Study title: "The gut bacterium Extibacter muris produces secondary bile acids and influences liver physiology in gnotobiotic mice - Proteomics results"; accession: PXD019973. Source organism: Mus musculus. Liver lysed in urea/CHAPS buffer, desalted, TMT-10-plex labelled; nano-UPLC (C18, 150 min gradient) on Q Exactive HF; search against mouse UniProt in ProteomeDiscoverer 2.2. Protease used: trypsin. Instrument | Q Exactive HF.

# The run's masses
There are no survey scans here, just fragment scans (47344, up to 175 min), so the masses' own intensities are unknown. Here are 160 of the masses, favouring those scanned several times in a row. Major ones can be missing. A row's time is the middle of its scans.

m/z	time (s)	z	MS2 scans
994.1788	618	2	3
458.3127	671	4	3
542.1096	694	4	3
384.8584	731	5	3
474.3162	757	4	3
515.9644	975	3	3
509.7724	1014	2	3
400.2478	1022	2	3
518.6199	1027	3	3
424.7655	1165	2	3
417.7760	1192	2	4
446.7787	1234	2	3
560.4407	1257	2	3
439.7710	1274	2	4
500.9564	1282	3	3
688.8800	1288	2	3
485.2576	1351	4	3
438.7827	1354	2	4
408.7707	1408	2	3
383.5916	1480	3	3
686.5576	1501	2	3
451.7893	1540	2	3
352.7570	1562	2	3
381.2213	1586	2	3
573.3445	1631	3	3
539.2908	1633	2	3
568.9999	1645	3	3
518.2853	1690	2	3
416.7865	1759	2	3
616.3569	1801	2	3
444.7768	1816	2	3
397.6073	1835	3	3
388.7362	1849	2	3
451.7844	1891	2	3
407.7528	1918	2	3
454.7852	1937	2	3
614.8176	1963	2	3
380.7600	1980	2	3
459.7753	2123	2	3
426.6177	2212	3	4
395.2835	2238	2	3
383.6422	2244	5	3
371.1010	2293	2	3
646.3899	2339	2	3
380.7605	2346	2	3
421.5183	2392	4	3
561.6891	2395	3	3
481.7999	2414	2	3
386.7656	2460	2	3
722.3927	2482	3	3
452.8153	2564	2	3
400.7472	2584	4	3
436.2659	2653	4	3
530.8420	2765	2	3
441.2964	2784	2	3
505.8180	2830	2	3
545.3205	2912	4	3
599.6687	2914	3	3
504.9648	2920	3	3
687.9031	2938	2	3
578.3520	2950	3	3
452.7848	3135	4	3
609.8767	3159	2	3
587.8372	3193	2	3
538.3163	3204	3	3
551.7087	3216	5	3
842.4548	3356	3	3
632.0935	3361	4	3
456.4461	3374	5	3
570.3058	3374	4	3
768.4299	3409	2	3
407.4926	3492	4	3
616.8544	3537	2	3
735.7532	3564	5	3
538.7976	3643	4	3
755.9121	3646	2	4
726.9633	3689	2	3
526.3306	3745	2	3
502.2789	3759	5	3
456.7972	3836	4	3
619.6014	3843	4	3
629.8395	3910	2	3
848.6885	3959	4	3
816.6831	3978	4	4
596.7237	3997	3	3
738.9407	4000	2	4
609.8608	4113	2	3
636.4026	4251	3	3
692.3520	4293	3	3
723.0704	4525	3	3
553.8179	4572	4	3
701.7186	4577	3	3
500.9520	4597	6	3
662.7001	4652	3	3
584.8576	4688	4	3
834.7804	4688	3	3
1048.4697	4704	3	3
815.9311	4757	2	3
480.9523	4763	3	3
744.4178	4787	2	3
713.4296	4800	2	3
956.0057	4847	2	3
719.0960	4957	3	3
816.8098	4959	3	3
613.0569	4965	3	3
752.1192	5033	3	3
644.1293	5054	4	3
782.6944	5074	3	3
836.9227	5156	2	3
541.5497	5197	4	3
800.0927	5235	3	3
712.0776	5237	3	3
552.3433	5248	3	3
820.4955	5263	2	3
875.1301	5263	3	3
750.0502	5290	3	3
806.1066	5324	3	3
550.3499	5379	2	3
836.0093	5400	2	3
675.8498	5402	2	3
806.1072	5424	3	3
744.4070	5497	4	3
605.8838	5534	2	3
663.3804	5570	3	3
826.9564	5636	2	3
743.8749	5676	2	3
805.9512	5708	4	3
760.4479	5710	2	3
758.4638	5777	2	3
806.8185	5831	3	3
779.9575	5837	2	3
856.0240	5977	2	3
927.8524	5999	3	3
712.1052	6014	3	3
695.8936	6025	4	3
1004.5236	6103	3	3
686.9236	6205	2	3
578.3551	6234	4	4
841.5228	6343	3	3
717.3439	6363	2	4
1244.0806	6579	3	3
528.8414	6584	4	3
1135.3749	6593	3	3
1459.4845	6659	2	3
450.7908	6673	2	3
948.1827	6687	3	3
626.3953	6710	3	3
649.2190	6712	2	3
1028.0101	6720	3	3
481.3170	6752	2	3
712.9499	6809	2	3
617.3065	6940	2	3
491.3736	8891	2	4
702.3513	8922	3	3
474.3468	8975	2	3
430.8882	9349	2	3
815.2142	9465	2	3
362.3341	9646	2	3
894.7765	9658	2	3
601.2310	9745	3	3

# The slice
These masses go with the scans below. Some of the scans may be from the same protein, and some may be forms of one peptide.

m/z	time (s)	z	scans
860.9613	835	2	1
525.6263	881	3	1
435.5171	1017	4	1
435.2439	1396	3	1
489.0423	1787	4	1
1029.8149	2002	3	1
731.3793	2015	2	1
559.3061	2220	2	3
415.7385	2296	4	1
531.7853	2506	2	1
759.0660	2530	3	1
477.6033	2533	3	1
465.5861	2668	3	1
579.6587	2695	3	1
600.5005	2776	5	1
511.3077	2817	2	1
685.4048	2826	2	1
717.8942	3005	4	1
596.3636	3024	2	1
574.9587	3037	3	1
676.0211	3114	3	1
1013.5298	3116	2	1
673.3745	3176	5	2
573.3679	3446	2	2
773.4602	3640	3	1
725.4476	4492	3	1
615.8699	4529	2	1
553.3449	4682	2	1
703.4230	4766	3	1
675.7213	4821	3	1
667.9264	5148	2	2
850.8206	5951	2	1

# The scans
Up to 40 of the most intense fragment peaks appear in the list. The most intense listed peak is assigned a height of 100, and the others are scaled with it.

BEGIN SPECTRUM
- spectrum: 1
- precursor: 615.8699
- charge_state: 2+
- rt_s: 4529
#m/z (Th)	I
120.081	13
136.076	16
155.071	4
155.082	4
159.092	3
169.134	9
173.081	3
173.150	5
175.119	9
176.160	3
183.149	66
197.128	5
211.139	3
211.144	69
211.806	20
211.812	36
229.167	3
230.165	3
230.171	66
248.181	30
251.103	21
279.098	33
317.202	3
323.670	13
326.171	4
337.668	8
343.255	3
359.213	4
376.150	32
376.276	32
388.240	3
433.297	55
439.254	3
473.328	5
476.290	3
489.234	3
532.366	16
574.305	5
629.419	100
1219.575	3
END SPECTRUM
Fragment assignments:
- 376.28: y1
- 433.30: y2
- 532.37: y3
- 629.42: y4
- 279.10: b2
- 376.15: b3
- 489.23: b4
- 251.10: a2
- 169.13: PV-CO internal
- 183.15: PL-CO internal
- 197.13: PV internal
- 211.14: PL internal
- 136.08: Imm-Y
- 230.17: intact tag
Best candidate: DYPLIPVGK(+229.16)
ID confidence: 0.99
From: Catalase (Cat, P24270)

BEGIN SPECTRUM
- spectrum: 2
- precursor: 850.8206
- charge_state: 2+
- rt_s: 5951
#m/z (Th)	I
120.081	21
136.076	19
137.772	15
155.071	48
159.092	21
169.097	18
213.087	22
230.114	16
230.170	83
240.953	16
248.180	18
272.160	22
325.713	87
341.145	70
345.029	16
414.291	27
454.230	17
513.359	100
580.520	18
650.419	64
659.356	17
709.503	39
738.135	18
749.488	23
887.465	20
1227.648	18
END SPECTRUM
Fragment assignments: -
Best candidate: unassigned

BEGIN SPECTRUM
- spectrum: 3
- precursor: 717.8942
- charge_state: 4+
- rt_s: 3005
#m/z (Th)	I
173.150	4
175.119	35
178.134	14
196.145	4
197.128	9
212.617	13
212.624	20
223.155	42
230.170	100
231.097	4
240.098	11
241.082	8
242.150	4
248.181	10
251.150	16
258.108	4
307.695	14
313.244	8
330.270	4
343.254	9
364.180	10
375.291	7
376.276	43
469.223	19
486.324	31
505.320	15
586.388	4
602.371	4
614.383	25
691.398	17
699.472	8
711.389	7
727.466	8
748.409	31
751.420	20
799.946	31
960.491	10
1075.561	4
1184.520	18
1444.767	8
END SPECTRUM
Fragment assignments:
- 175.12: y1
- 748.41: y6
- 960.49: y8
- 751.42: y11 2+
- 799.95: y12 2+
- 486.32: b2
- 614.38: b3
- 307.70: b3 2+
- 727.47: b4
- 330.27: a1
- 586.39: a3
- 699.47: a4
- 230.17: intact tag
Best candidate: K(+229.16)QQLQEQSAPPSK(+229.16)PDGQLQFR
ID confidence: 0.55
Other contenders: (+229.16)-KQQLQEQSAPPSK(+229.16)PDGQLQFR (0.35)
Positional isomers that this scan does not fully resolve.
From: Nucleobindin-1 (Nucb1, Q02819)

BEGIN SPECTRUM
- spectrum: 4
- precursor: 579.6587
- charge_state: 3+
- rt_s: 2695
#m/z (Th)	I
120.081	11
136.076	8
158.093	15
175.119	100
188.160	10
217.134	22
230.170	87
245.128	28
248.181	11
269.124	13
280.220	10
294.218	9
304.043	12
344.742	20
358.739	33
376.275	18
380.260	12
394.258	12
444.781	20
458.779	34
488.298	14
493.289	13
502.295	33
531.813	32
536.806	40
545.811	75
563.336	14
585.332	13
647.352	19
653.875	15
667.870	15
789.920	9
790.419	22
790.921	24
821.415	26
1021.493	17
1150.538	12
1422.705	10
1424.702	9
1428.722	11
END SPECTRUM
Fragment assignments:
- 175.12: y1
- 647.35: y5
- 821.42: y7
- 1021.49: y9
- 1150.54: y10
- 294.22: b1 2+
- 358.74: b2 2+
- 394.26: b3 2+
- 458.78: b4 2+
- 502.30: b5 2+
- 545.81: b6 2+
- 667.87: b8 2+
- 158.09: y1-NH3
- 493.29: b5-H2O 2+
- 536.81: b6-H2O 2+
- 585.33: b7-H2O 2+
- 217.13: PF-CO internal
- 245.13: PF internal
- 120.08: Imm-F
- 230.17: intact tag
Best candidate: (+229.16)-K(+229.16)EAESSPFVER
ID confidence: 0.99
From: Endoplasmin (Hsp90b1, P08113)

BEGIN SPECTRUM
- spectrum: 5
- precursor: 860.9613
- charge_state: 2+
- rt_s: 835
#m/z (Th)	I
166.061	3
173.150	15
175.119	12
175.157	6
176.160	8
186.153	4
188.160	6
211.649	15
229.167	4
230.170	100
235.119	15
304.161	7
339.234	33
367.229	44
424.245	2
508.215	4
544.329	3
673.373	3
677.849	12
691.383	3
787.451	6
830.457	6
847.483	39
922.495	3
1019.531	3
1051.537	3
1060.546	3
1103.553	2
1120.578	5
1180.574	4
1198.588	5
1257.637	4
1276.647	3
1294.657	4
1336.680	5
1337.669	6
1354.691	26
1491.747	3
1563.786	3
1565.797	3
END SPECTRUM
Fragment assignments:
- 175.12: y1
- 304.16: y2
- 847.48: y5
- 424.25: y5 2+
- 1019.53: y7
- 1120.58: y8
- 1257.64: y9
- 1354.69: y10
- 677.85: y10 2+
- 367.23: b1
- 830.46: y5-NH3
- 1103.55: y8-NH3
- 1336.68: y10-H2O
- 1337.67: y10-NH3
- 339.23: a1
- 235.12: PH internal
- 508.22: PHTGD internal
- 544.33: GK(+229.16)E internal
- 673.37: GK(+229.16)EE internal
- 230.17: intact tag
Best candidate: (+229.16)-HPHTGDGK(+229.16)EER
ID confidence: 0.99
From: Death-associated protein 1 (Dap, Q91XC8)

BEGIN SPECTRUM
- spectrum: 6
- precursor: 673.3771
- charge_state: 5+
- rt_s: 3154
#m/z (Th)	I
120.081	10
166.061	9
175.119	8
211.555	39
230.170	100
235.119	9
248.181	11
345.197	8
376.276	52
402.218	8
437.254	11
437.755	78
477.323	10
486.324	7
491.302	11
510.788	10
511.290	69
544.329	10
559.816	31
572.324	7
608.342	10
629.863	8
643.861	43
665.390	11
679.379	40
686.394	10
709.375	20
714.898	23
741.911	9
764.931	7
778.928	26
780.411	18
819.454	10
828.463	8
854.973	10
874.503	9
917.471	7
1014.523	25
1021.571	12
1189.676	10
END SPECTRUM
Fragment assignments:
- 376.28: y1
- 491.30: y2
- 709.38: y4
- 780.41: y5
- 917.47: y6
- 1014.52: y7
- 686.39: y8 2+
- 402.22: b2
- 874.50: b4
- 437.76: b4 2+
- 1021.57: b5
- 511.29: b5 2+
- 559.82: b6 2+
- 608.34: b7 2+
- 643.86: b8 2+
- 679.38: b9 2+
- 714.90: b10 2+
- 778.93: b11 2+
- 828.46: b12 2+
- 741.91: y9-NH3 2+
- 819.45: b12-H2O 2+
- 854.97: b13-H2O 2+
- 235.12: PH internal
- 486.32: QK(+229.16) internal
- 120.08: Imm-F
- 230.17: intact tag
Best candidate: (+229.16)-GDK(+229.16)DFPPAAAQVAHQK(+229.16)PHASMDK(+229.16)
ID confidence: 0.99
From: Death-associated protein 1 (Dap, Q91XC8)

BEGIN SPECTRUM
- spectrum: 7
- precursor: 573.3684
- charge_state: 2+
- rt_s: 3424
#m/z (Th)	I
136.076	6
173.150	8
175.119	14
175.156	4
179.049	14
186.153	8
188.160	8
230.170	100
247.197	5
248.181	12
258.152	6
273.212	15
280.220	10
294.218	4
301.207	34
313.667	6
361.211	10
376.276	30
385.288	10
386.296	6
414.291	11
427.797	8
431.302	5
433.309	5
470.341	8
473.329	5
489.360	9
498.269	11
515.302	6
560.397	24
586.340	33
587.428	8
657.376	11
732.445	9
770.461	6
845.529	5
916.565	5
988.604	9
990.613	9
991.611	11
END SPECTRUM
Fragment assignments:
- 376.28: y1
- 489.36: y2
- 560.40: y3
- 732.45: y5
- 845.53: y6
- 301.21: b1
- 414.29: b2
- 586.34: b4
- 657.38: b5
- 770.46: b6
- 273.21: a1
- 386.30: a2
- 230.17: intact tag
Best candidate: (+229.16)-AIGN(+0.98)ALK(+229.16)
ID confidence: 0.98
From: ATP synthase peripheral stalk subunit d, mitochondrial (Atp5pd, Q9DCX2)

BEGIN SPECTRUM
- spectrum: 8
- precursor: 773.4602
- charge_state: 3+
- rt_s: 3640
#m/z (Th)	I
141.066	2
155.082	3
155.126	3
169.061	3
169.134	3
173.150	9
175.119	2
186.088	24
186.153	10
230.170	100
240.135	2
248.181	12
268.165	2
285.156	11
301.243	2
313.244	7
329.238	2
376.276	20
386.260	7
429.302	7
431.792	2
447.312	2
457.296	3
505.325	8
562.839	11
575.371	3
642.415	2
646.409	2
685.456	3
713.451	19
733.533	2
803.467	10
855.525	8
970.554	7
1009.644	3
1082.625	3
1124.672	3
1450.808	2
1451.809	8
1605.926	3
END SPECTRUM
Fragment assignments:
- 376.28: y1
- 733.53: y2
- 431.79: y3 2+
- 1009.64: y4
- 505.33: y4 2+
- 1124.67: y5
- 562.84: y5 2+
- 1605.93: y10
- 803.47: y10 2+
- 186.09: b2
- 285.16: b3
- 713.45: b5
- 169.06: b2-NH3
- 685.46: a5
- 268.17: PGL internal
- 642.42: NVAK(+229.16) internal
- 230.17: intact tag
Best candidate: ANVAK(+229.16)PGLVDDFEK(+229.16)K(+229.16)
ID confidence: 0.98
From: ATP synthase peripheral stalk subunit d, mitochondrial (Atp5pd, Q9DCX2)

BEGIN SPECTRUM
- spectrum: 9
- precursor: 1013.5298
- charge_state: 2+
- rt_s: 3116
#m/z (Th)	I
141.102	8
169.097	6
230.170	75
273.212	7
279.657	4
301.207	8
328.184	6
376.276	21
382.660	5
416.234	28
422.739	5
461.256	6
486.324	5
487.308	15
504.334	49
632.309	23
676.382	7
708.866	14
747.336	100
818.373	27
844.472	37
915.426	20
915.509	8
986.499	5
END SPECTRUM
Fragment assignments:
- 376.28: y1
- 504.33: y2
- 676.38: y4
- 844.47: y6
- 915.51: y7
- 301.21: b1
- 416.23: b2
- 632.31: b4
- 747.34: b5
- 818.37: b6
- 915.43: b7
- 486.32: y2-H2O
- 487.31: y2-NH3
- 273.21: a1
- 141.10: AP-CO internal
- 169.10: AP internal
- 230.17: intact tag
Best candidate: (+229.16)-ADTDDAPVPAPAGDQK(+229.16)
ID confidence: 0.99
From: Nucleobindin-1 (Nucb1, Q02819)

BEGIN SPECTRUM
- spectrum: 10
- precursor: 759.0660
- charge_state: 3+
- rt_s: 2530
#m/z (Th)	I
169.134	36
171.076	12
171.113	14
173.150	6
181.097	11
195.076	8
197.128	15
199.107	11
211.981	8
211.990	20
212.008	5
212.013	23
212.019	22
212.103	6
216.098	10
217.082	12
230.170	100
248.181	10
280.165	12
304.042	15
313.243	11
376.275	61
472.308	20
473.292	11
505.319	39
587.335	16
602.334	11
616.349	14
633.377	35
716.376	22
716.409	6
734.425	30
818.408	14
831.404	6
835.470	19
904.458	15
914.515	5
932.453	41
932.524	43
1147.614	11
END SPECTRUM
Fragment assignments:
- 376.28: y1
- 505.32: y2
- 633.38: y3
- 734.43: y4
- 835.47: y5
- 932.52: y6
- 1147.61: y8
- 217.08: b2
- 818.41: b5
- 932.45: b6
- 616.35: y3-NH3
- 716.41: y4-H2O
- 914.52: y6-H2O
- 904.46: a6
- 169.13: PV-CO internal
- 171.11: PT-CO internal
- 181.10: PT-H2O internal
- 197.13: PV internal
- 199.11: PT internal
- 212.10: NP internal
- 216.10: TN internal
- 472.31: K(+229.16)N internal
- 473.29: DK(+229.16) internal
- 587.34: DK(+229.16)N internal
- 602.33: EDK(+229.16) internal
- 716.38: EDK(+229.16)N internal
- 230.17: intact tag
Best candidate: TDEDK(+229.16)NPVTNPTTQEK(+229.16)
ID confidence: 0.99
From: Solute carrier organic anion transporter family member 1B2 (Slco1b2, Q9JJL3)

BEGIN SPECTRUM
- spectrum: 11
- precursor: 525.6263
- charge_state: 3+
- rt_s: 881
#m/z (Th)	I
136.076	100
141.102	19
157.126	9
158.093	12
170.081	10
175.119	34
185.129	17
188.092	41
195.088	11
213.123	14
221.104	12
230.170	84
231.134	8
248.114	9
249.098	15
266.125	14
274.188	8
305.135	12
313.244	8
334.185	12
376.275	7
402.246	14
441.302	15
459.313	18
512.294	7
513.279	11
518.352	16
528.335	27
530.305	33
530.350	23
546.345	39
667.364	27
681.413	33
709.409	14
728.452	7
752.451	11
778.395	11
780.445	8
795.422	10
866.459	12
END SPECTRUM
Fragment assignments:
- 175.12: y1
- 274.19: y2
- 402.25: y3
- 530.31: y4
- 667.36: y5
- 334.19: y5 2+
- 795.42: y6
- 866.46: y7
- 459.31: b2
- 546.35: b3
- 709.41: b4
- 780.45: b5
- 158.09: y1-NH3
- 512.29: y4-H2O
- 513.28: y4-NH3
- 778.40: y6-NH3
- 441.30: b2-H2O
- 528.34: b3-H2O
- 518.35: a3
- 681.41: a4
- 752.45: a5
- 266.13: QH internal
- 136.08: Imm-Y
- 230.17: intact tag
Best candidate: K(+229.16)TSYAQHQQVR
ID confidence: 0.90
Other contenders: (+229.16)-KTSYAQHQQVR (0.05)
Positional isomers that this scan does not fully resolve.
From: Small ribosomal subunit protein eS1 (Rps3a, P97351)

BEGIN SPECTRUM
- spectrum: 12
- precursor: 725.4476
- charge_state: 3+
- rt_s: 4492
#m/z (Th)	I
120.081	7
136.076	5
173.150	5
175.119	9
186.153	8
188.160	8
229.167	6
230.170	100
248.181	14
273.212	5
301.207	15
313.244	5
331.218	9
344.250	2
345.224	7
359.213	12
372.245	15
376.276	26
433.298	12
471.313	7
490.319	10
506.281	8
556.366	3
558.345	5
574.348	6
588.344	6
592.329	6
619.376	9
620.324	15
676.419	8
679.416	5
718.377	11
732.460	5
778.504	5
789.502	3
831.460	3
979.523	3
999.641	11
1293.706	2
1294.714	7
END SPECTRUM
Fragment assignments:
- 376.28: y1
- 490.32: y2
- 676.42: y4
- 789.50: y5
- 999.64: y7
- 359.21: b1
- 506.28: b2
- 620.32: b3
- 588.34: b6 2+
- 331.22: a1
- 592.33: a3
- 556.37: PTK(+229.16) internal
- 120.08: Imm-F
- 230.17: intact tag
Best candidate: (+229.16)-EFNPTK(+229.16)PLLSVNK(+229.16)
ID confidence: 0.90
From: Ataxin-2-like protein (Atxn2l, Q7TQH0)

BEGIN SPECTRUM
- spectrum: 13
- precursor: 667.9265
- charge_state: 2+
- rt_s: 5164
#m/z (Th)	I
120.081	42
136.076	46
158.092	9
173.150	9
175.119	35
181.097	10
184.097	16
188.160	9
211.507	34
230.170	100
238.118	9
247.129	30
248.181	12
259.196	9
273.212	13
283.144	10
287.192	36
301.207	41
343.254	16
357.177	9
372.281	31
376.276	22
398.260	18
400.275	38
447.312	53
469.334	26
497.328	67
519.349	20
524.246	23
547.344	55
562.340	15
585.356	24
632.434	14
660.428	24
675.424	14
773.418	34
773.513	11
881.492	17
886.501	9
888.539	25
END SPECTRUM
Fragment assignments:
- 376.28: y1
- 447.31: y2
- 562.34: y3
- 675.42: y4
- 287.19: b1
- 400.28: b2
- 547.34: b3
- 660.43: b4
- 773.51: b5
- 888.54: b6
- 259.20: a1
- 372.28: a2
- 519.35: a3
- 632.43: a4
- 120.08: Imm-F
- 230.17: intact tag
Best candidate: (+229.16)-GLFIIDAK(+229.16)
ID confidence: 0.99
From: Peroxiredoxin-2 (Prdx2, Q61171)

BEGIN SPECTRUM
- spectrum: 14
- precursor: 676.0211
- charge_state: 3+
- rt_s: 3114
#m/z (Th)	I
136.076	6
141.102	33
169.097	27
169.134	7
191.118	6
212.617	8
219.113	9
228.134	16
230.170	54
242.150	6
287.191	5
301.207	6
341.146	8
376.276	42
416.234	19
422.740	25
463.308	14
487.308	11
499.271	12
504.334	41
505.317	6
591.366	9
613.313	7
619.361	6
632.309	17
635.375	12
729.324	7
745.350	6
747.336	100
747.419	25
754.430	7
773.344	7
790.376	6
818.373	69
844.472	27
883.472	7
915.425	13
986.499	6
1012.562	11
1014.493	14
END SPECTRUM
Same neutral mass as scan 9, at another charge and at about the same time. Recurring here: that scan's b2, b4, b5, b6, b7, y1, y2 and y6.
Fragment assignments:
- 376.28: y1
- 504.33: y2
- 619.36: y3
- 747.42: y5
- 844.47: y6
- 422.74: y6 2+
- 1012.56: y8
- 301.21: b1
- 416.23: b2
- 632.31: b4
- 747.34: b5
- 818.37: b6
- 915.43: b7
- 1014.49: b8
- 487.31: y2-NH3
- 499.27: b3-H2O
- 729.32: b5-H2O
- 790.38: a6
- 986.50: a8
- 141.10: AP-CO internal
- 169.10: AP internal
- 341.15: PAGD internal
- 230.17: intact tag
Best candidate: (+229.16)-ADTDDAPVPAPAGDQK(+229.16)
ID confidence: 0.99
From: Nucleobindin-1 (Nucb1, Q02819)

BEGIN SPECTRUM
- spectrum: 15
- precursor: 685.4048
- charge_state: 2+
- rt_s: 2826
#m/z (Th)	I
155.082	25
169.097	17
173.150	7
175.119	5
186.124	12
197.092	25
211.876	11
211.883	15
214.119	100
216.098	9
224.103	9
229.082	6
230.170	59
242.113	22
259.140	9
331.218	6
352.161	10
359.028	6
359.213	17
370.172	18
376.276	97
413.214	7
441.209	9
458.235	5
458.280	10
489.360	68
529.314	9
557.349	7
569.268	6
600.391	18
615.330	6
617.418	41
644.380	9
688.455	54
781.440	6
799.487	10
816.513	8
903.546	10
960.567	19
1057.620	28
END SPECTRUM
Fragment assignments:
- 376.28: y1
- 489.36: y2
- 617.42: y3
- 688.46: y4
- 816.51: y5
- 903.55: y6
- 960.57: y7
- 1057.62: y8
- 529.31: y8 2+
- 214.12: b2
- 600.39: y3-NH3
- 799.49: y5-NH3
- 197.09: b2-NH3
- 186.12: a2
- 155.08: PG internal
- 216.10: SQ internal
- 224.10: PGS-H2O internal
- 242.11: PGS internal
- 370.17: PGSQ internal
- 441.21: PGSQA internal
- 569.27: PGSQAQ internal
- 230.17: intact tag
Best candidate: VNVPGSQAQLK(+229.16)
ID confidence: 0.99
From: Nucleobindin-1 (Nucb1, Q02819)

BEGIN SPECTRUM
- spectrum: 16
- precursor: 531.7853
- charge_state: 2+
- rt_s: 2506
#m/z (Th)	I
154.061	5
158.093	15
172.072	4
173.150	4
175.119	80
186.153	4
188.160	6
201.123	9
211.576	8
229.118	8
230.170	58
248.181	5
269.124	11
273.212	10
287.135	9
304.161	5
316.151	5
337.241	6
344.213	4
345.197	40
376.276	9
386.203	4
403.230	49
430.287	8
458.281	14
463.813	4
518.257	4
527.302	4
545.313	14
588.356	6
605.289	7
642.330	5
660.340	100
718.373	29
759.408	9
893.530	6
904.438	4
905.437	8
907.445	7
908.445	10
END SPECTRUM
Fragment assignments:
- 175.12: y1
- 304.16: y2
- 403.23: y3
- 518.26: y4
- 605.29: y5
- 718.37: y6
- 345.20: b1
- 458.28: b2
- 545.31: b3
- 660.34: b4
- 759.41: b5
- 158.09: y1-NH3
- 287.14: y2-NH3
- 386.20: y3-NH3
- 527.30: b3-H2O
- 642.33: b4-H2O
- 430.29: a2
- 201.12: IS internal
- 229.12: VE internal
- 316.15: ISD internal
- 230.17: intact tag
Best candidate: (+229.16)-DISDVER
ID confidence: 0.99
From: Inorganic pyrophosphatase (Ppa1, Q9D819)

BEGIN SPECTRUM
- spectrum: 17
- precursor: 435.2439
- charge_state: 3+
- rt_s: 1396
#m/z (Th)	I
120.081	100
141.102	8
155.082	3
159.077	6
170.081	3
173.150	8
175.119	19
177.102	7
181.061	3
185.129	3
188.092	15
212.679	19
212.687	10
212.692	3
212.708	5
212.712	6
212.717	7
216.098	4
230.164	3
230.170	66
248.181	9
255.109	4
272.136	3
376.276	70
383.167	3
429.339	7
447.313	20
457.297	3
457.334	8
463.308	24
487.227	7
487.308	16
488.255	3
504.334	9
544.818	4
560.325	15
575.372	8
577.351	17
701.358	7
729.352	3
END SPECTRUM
Fragment assignments:
- 376.28: y1
- 504.33: y2
- 575.37: y3
- 487.31: y6 2+
- 544.82: y7 2+
- 216.10: b2
- 487.23: b4
- 729.35: b6
- 701.36: a6
- 230.17: intact tag
Best candidate: SQDRLEAQK(+229.16)
ID confidence: 0.99
From: Nucleobindin-1 (Nucb1, Q02819)

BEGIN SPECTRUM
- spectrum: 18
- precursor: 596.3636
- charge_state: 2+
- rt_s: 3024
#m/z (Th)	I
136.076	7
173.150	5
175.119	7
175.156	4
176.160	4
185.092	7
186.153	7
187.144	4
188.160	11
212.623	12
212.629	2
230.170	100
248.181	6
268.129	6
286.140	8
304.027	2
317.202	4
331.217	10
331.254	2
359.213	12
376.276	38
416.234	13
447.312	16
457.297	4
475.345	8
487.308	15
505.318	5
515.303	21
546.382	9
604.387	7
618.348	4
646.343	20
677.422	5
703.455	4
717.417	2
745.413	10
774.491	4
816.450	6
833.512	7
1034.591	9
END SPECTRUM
Fragment assignments:
- 376.28: y1
- 447.31: y2
- 546.38: y3
- 677.42: y4
- 833.51: y6
- 359.21: b1
- 416.23: b2
- 515.30: b3
- 646.34: b4
- 745.41: b5
- 816.45: b6
- 331.22: a1
- 487.31: a3
- 618.35: a4
- 717.42: a5
- 230.17: intact tag
Best candidate: (+229.16)-EGVMVAK(+229.16)
ID confidence: 0.99
From: Small ribosomal subunit protein eS10 (Rps10, P63325) (or a close relative)

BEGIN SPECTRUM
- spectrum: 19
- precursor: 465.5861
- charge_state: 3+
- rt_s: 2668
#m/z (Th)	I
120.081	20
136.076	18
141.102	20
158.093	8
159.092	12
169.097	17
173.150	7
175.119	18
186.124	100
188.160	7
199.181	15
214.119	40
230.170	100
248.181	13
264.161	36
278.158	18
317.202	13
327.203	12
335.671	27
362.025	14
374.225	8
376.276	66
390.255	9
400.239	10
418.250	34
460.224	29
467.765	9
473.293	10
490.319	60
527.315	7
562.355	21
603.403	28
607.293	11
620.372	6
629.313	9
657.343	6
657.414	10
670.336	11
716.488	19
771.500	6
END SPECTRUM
Fragment assignments:
- 376.28: y1
- 562.36: y2
- 317.20: b1
- 418.25: b2
- 278.16: b3 2+
- 670.34: b4
- 335.67: b4 2+
- 400.24: b2-H2O
- 390.26: a2
- 527.32: a3
- 136.08: Imm-Y
- 159.09: Imm-W
- 230.17: intact tag
Best candidate: (+229.16)-STHDYWK(+229.16)
ID confidence: 0.99
From: Inorganic pyrophosphatase (Ppa1, Q9D819)

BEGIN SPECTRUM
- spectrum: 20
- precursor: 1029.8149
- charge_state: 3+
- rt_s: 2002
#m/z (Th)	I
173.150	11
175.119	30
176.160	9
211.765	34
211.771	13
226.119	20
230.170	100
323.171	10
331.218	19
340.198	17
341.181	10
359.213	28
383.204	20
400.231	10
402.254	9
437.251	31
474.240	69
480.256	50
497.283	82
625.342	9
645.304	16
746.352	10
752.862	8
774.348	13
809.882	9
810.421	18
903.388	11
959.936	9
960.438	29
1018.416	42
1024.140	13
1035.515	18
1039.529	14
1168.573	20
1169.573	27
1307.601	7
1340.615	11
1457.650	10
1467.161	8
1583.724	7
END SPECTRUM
Fragment assignments:
- 175.12: y1
- 400.23: y3
- 497.28: y4
- 625.34: y5
- 810.42: y7
- 1039.53: y9
- 1168.57: y10
- 1340.62: y12
- 359.21: b1
- 474.24: b2
- 645.30: b4
- 774.35: b5
- 903.39: b6
- 1018.42: b7
- 752.86: b9 2+
- 809.88: b10 2+
- 959.94: b13 2+
- 383.20: y3-NH3
- 480.26: y4-NH3
- 331.22: a1
- 746.35: a5
- 226.12: QP internal
- 323.17: QPP internal
- 230.17: intact tag
- 960.44: b13 2+ isotope
- 1169.57: y10 isotope
Best candidate: (+229.16)-EDGNEEDK(+229.16)ENQGDETQGQQPPQR selected as M+1
ID confidence: 0.65
Other contenders: (+229.16)-EDGNEEDK(+229.16)ENQ(+0.98)GDETQGQQPPQR (0.15); (+229.16)-EDGNEEDK(+229.16)EN(+0.98)QGDETQGQQPPQR (0.10)
From: Y-box-binding protein 1 (Ybx1, P62960)

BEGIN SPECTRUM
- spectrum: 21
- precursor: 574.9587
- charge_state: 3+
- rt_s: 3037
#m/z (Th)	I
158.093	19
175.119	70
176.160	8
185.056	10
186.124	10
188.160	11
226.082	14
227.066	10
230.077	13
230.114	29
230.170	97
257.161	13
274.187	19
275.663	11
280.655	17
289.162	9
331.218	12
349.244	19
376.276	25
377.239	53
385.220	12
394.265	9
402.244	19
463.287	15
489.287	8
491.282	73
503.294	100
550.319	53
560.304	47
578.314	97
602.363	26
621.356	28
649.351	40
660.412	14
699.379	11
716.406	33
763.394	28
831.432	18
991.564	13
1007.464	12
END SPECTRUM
Fragment assignments:
- 175.12: y1
- 274.19: y2
- 402.24: y3
- 503.29: y4
- 602.36: y5
- 716.41: y6
- 831.43: y7
- 377.24: b1
- 491.28: b2
- 578.31: b3
- 649.35: b4
- 763.39: b5
- 1007.46: b7
- 158.09: y1-NH3
- 257.16: y2-NH3
- 385.22: y3-NH3
- 699.38: y6-NH3
- 560.30: b3-H2O
- 349.24: a1
- 463.29: a2
- 550.32: a3
- 621.36: a4
- 230.08: DN internal
- 230.11: TQ internal
- 230.17: intact tag
Best candidate: (+229.16)-FNSANEDNVTQVR
ID confidence: 0.99
From: Catalase (Cat, P24270)

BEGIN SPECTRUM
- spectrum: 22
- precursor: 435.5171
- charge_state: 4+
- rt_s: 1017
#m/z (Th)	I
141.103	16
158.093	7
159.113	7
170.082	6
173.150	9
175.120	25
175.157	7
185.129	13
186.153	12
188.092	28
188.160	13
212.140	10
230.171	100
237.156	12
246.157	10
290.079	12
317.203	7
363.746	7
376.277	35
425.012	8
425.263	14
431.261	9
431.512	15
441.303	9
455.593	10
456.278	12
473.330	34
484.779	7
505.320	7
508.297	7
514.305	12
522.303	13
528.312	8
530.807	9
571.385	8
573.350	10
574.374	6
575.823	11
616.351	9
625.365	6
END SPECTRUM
Fragment assignments:
- 376.28: y1
- 473.33: y2
- 363.75: y4 2+
- 317.20: b1
- 237.16: b2 2+
- 625.37: y9-NH3 2+
- 456.28: b2-NH3
- 431.26: precursor-NH3 4+
- 230.17: intact tag
- 431.51: precursor-NH3 4+ isotope
Best candidate: (+229.16)-SRPETGRPRPK(+229.16)
ID confidence: 0.75
Other contenders: another sequence or form (0.25)
From: Small ribosomal subunit protein eS10 (Rps10, P63325), if the peptide is right

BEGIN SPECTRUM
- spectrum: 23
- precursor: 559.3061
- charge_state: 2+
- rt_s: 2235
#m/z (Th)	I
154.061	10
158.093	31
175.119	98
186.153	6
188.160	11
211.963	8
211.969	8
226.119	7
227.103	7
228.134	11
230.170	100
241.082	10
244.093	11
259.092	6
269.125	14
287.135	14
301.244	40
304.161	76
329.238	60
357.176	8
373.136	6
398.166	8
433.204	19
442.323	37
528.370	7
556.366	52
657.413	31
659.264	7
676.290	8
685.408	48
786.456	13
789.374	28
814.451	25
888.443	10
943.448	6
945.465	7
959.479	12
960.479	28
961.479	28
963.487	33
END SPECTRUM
Fragment assignments:
- 175.12: y1
- 304.16: y2
- 433.20: y3
- 676.29: y5
- 789.37: y6
- 329.24: b1
- 442.32: b2
- 556.37: b3
- 685.41: b4
- 814.45: b5
- 158.09: y1-NH3
- 287.14: y2-NH3
- 659.26: y5-NH3
- 301.24: a1
- 528.37: a3
- 657.41: a4
- 786.46: a5
- 228.13: LN internal
- 241.08: EE-H2O internal
- 244.09: NE internal
- 259.09: EE internal
- 357.18: LNE internal
- 373.14: NEE internal
- 230.17: intact tag
Best candidate: (+229.16)-VLNEEER
ID confidence: 0.99
From: Catalase (Cat, P24270)

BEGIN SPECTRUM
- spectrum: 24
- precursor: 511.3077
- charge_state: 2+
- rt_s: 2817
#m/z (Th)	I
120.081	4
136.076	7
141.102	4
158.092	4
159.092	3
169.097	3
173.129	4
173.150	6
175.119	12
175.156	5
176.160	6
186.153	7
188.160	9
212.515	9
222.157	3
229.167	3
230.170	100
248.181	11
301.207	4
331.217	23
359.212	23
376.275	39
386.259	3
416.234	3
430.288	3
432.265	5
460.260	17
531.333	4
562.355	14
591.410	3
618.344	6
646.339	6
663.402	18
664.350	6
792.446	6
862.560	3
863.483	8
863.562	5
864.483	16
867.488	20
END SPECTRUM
Fragment assignments: -
Best candidate: unassigned

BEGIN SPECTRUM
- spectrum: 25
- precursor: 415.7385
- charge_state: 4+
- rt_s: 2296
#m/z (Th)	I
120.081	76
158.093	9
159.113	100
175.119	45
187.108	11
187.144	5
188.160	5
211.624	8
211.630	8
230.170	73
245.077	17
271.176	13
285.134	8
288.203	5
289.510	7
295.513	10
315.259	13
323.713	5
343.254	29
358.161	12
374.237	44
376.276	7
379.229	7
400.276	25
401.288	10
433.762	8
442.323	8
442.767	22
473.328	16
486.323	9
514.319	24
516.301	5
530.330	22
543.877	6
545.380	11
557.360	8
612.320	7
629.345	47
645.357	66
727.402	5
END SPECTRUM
Fragment assignments:
- 175.12: y1
- 323.71: y3 2+
- 374.24: y4 2+
- 442.77: y5 2+
- 295.51: y5 3+
- 516.30: y6 2+
- 343.25: b1
- 400.28: b2
- 514.32: b3
- 629.35: b4
- 158.09: y1-NH3
- 433.76: y5-H2O 2+
- 612.32: b4-NH3
- 315.26: a1
- 486.32: a3
- 285.13: FH internal
- 120.08: Imm-F
- 230.17: intact tag
Best candidate: (+229.16)-LGNDFHTNK(+229.16)R
ID confidence: 0.99
From: Small ribosomal subunit protein eS17 (Rps17, P63276)

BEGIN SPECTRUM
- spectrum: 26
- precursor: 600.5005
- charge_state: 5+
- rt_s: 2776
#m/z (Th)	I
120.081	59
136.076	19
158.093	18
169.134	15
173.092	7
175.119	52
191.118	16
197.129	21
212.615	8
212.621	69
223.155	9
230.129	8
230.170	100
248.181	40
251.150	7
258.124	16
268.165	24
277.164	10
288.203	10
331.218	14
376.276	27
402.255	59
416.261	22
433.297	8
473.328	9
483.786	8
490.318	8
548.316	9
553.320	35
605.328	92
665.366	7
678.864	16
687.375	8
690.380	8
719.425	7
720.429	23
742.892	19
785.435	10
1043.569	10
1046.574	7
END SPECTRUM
Fragment assignments:
- 175.12: y1
- 288.20: y2
- 416.26: y3
- 553.32: y4
- 277.16: y4 2+
- 690.38: y5
- 331.22: b1
- 402.26: b3 2+
- 483.79: b4 2+
- 605.33: b6 2+
- 678.86: b7 2+
- 742.89: b8 2+
- 158.09: y1-NH3
- 223.16: HL-CO internal
- 251.15: HL internal
- 120.08: Imm-F
- 136.08: Imm-Y
- 230.17: intact tag
Best candidate: (+229.16)-TK(+229.16)DYQDFQHLDNDNDHHQLR selected as M+1
ID confidence: 0.98
From: Asialoglycoprotein receptor 1 (Asgr1, P34927)

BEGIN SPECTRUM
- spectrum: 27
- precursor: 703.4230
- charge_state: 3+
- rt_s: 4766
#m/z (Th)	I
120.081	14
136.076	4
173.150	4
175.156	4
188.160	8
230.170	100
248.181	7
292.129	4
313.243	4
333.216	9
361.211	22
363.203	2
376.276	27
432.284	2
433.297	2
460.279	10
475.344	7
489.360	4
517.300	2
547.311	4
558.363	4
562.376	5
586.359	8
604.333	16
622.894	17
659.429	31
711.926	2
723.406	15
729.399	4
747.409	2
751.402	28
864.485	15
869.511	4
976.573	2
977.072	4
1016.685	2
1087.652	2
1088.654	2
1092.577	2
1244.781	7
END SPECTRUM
Fragment assignments:
- 376.28: y1
- 475.34: y2
- 562.38: y3
- 659.43: y4
- 1016.69: y5
- 1244.78: y7
- 622.89: y7 2+
- 361.21: b1
- 460.28: b2
- 547.31: b3
- 604.33: b4
- 751.40: b5
- 864.49: b6
- 1092.58: b8
- 333.22: a1
- 432.28: a2
- 723.41: a5
- 292.13: SGF internal
- 586.36: PMK(+229.16) internal
- 869.51: PMK(+229.16)PSV internal
- 120.08: Imm-F
- 230.17: intact tag
Best candidate: (+229.16)-MVSGFIPMK(+229.16)PSVK(+229.16)
ID confidence: 0.99
From: Pregnancy zone protein (Pzp, Q61838)

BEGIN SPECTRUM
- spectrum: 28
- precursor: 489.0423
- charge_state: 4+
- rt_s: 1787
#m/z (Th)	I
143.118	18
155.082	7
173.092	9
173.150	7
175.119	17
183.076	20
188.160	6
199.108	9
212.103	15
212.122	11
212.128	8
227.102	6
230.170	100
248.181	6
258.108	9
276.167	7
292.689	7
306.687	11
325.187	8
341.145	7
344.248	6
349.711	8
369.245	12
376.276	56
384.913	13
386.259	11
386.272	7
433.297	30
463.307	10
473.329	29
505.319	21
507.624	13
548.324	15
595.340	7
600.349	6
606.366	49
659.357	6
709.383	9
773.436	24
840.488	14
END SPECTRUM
Fragment assignments:
- 376.28: y1
- 433.30: y2
- 548.32: y3
- 773.44: y5
- 386.27: b1
- 306.69: b3 2+
- 507.62: b9 3+
- 659.36: y4-NH3
- 595.34: b3-NH3
- 709.38: b4-NH3
- 341.15: PEN internal
- 230.17: intact tag
Best candidate: (+229.16)-RPENPK(+229.16)PQDGK(+229.16)
ID confidence: 0.99
From: Y-box-binding protein 1 (Ybx1, P62960)

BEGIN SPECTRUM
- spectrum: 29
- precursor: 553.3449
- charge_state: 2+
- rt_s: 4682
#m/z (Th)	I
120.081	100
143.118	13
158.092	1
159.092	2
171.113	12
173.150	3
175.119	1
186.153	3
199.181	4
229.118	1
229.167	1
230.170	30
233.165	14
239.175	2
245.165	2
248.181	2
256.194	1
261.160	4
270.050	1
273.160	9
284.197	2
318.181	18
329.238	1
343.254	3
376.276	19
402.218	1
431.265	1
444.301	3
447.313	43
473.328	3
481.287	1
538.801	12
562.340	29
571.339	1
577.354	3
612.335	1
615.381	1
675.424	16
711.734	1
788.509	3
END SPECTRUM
Against scan 13, this peptide measures about 229.16 Da lighter. Recurring here: that scan's y1, y2, y3 and y4. Moved by the same mass: scan 13's b2 to 171.11, b3 to 318.18, b4 to 431.27.
Fragment assignments:
- 376.28: y1
- 447.31: y2
- 562.34: y3
- 675.42: y4
- 788.51: y5
- 171.11: b2
- 318.18: b3
- 431.27: b4
- 143.12: a2
- 229.12: ID internal
- 233.17: LF-CO internal
- 261.16: LF internal
- 120.08: Imm-F
- 230.17: intact tag
Best candidate: GLFIIDAK(+229.16)
ID confidence: 0.99
From: Peroxiredoxin-2 (Prdx2, Q61171)

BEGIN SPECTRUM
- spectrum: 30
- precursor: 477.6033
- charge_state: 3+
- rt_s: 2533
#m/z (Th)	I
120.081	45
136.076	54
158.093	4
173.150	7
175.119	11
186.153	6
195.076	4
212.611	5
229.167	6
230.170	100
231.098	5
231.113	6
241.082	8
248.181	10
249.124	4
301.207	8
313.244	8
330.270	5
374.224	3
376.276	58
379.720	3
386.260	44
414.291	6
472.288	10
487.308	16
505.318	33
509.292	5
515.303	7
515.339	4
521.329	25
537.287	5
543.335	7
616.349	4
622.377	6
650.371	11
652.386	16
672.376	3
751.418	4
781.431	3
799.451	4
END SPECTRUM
Fragment assignments:
- 376.28: y1
- 505.32: y2
- 652.39: y3
- 781.43: y4
- 521.33: b2
- 650.37: b3
- 487.31: y2-H2O
- 622.38: a3
- 616.35: K(+229.16)EE internal
- 120.08: Imm-F
- 136.08: Imm-Y
- 230.17: intact tag
Best candidate: YK(+229.16)EEFEK(+229.16)
ID confidence: 0.99
From: LIM and SH3 domain protein 1 (Lasp1, Q61792)

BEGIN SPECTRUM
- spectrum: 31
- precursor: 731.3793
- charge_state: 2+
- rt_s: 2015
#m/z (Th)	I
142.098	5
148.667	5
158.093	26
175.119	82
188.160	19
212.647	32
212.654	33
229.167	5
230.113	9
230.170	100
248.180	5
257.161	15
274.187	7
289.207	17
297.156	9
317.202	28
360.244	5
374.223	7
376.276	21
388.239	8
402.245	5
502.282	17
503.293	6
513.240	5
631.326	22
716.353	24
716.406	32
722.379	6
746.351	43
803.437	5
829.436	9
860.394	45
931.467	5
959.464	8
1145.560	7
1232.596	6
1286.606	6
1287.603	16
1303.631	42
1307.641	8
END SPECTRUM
Compared with scan 21, this peptide measures about 261.11 Da lighter. The peaks in common include that scan's y1, y2, y3, y4 and y6. Moved by the same mass: scan 21's b3 to 317.20 (b1 here), b4 to 388.24 (b2 here), b5 to 502.28 (b3 here), b7 to 746.35 (b5 here).
Fragment assignments:
- 175.12: y1
- 274.19: y2
- 402.25: y3
- 503.29: y4
- 716.41: y6
- 1145.56: y10
- 317.20: b1
- 388.24: b2
- 502.28: b3
- 631.33: b4
- 746.35: b5
- 860.39: b6
- 959.46: b7
- 158.09: y1-NH3
- 257.16: y2-NH3
- 289.21: a1
- 360.24: a2
- 931.47: a7
- 722.38: precursor-H2O 2+
- 230.11: TQ internal
- 230.17: intact tag
Best candidate: (+229.16)-SANEDNVTQVR
ID confidence: 0.99
From: Catalase (Cat, P24270)

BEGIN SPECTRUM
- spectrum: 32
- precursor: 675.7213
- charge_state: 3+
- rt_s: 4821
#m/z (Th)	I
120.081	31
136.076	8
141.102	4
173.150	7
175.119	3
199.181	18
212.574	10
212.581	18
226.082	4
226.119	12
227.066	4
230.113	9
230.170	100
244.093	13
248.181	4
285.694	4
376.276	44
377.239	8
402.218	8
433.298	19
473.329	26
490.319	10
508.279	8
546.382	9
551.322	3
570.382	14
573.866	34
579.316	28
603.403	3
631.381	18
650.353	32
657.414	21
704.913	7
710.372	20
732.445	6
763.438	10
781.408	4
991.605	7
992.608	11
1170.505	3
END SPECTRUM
Fragment assignments: -
Best candidate: unidentified

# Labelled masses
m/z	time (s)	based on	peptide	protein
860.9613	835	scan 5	(+229.16)-HPHTGDGK(+229.16)EER	Dap
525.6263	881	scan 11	K(+229.16)TSYAQHQQVR (site uncertain)	Rps3a
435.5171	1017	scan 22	(+229.16)-SRPETGRPRPK(+229.16) (uncertain)	Rps10, if the peptide is right
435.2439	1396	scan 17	SQDRLEAQK(+229.16)	Nucb1
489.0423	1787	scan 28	(+229.16)-RPENPK(+229.16)PQDGK(+229.16)	Ybx1
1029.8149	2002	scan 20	(+229.16)-EDGNEEDK(+229.16)ENQGDETQGQQPPQR selected as M+1 (modification uncertain)	Ybx1
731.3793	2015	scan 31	(+229.16)-SANEDNVTQVR	Cat
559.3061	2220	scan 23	(+229.16)-VLNEEER	Cat
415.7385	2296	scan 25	(+229.16)-LGNDFHTNK(+229.16)R	Rps17
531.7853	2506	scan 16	(+229.16)-DISDVER	Ppa1
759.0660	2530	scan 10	TDEDK(+229.16)NPVTNPTTQEK(+229.16)	Slco1b2
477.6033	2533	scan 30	YK(+229.16)EEFEK(+229.16)	Lasp1
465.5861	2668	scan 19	(+229.16)-STHDYWK(+229.16)	Ppa1
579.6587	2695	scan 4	(+229.16)-K(+229.16)EAESSPFVER	Hsp90b1
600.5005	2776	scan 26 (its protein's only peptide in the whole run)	(+229.16)-TK(+229.16)DYQDFQHLDNDNDHHQLR selected as M+1	Asgr1 (rests on one peptide)
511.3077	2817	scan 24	unlabelled	-
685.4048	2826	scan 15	VNVPGSQAQLK(+229.16)	Nucb1
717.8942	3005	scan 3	K(+229.16)QQLQEQSAPPSK(+229.16)PDGQLQFR (site uncertain)	Nucb1
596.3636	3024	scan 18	(+229.16)-EGVMVAK(+229.16)	Rps10 (or a close relative)
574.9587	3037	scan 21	(+229.16)-FNSANEDNVTQVR	Cat
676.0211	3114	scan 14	(+229.16)-ADTDDAPVPAPAGDQK(+229.16)	Nucb1
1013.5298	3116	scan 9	(+229.16)-ADTDDAPVPAPAGDQK(+229.16)	Nucb1
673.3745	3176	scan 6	(+229.16)-GDK(+229.16)DFPPAAAQVAHQK(+229.16)PHASMDK(+229.16)	Dap
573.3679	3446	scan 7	(+229.16)-AIGN(+0.98)ALK(+229.16)	Atp5pd
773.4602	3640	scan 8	ANVAK(+229.16)PGLVDDFEK(+229.16)K(+229.16)	Atp5pd
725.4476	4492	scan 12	(+229.16)-EFNPTK(+229.16)PLLSVNK(+229.16)	Atxn2l
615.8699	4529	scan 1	DYPLIPVGK(+229.16)	Cat
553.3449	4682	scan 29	GLFIIDAK(+229.16)	Prdx2
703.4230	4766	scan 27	(+229.16)-MVSGFIPMK(+229.16)PSVK(+229.16)	Pzp
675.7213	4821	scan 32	unlabelled	-
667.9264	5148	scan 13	(+229.16)-GLFIIDAK(+229.16)	Prdx2
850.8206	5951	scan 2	unlabelled	-

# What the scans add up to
- Scans 1, 21, 23 and 31: 4 peptides of Catalase (Cat, P24270). These scans cover residues 307-315, 432-444 and 450-456 of its 527 residues.
- Scans 3, 9, 14, 15 and 17: 4 peptides of Nucleobindin-1 (Nucb1, Q02819). These scans cover residues 218-228, 377-385 and 399-435 of its 459 residues.
- Scans 5 and 6: 2 peptides of Death-associated protein 1 (Dap, Q91XC8). These scans cover residues 30-40 and 66-88 of its 102 residues.
- Scans 7 and 8: 2 peptides of ATP synthase peripheral stalk subunit d, mitochondrial (Atp5pd, Q9DCX2). These scans cover residues 26-32 and 59-73 of its 161 residues.
- Scans 16 and 19: 2 peptides of Inorganic pyrophosphatase (Ppa1, Q9D819). These scans cover residues 171-177 and 222-228 of its 289 residues.
- Scans 20 and 28: 2 peptides of Y-box-binding protein 1 (Ybx1, P62960). These scans cover residues 255-277 and 289-299 of its 322 residues.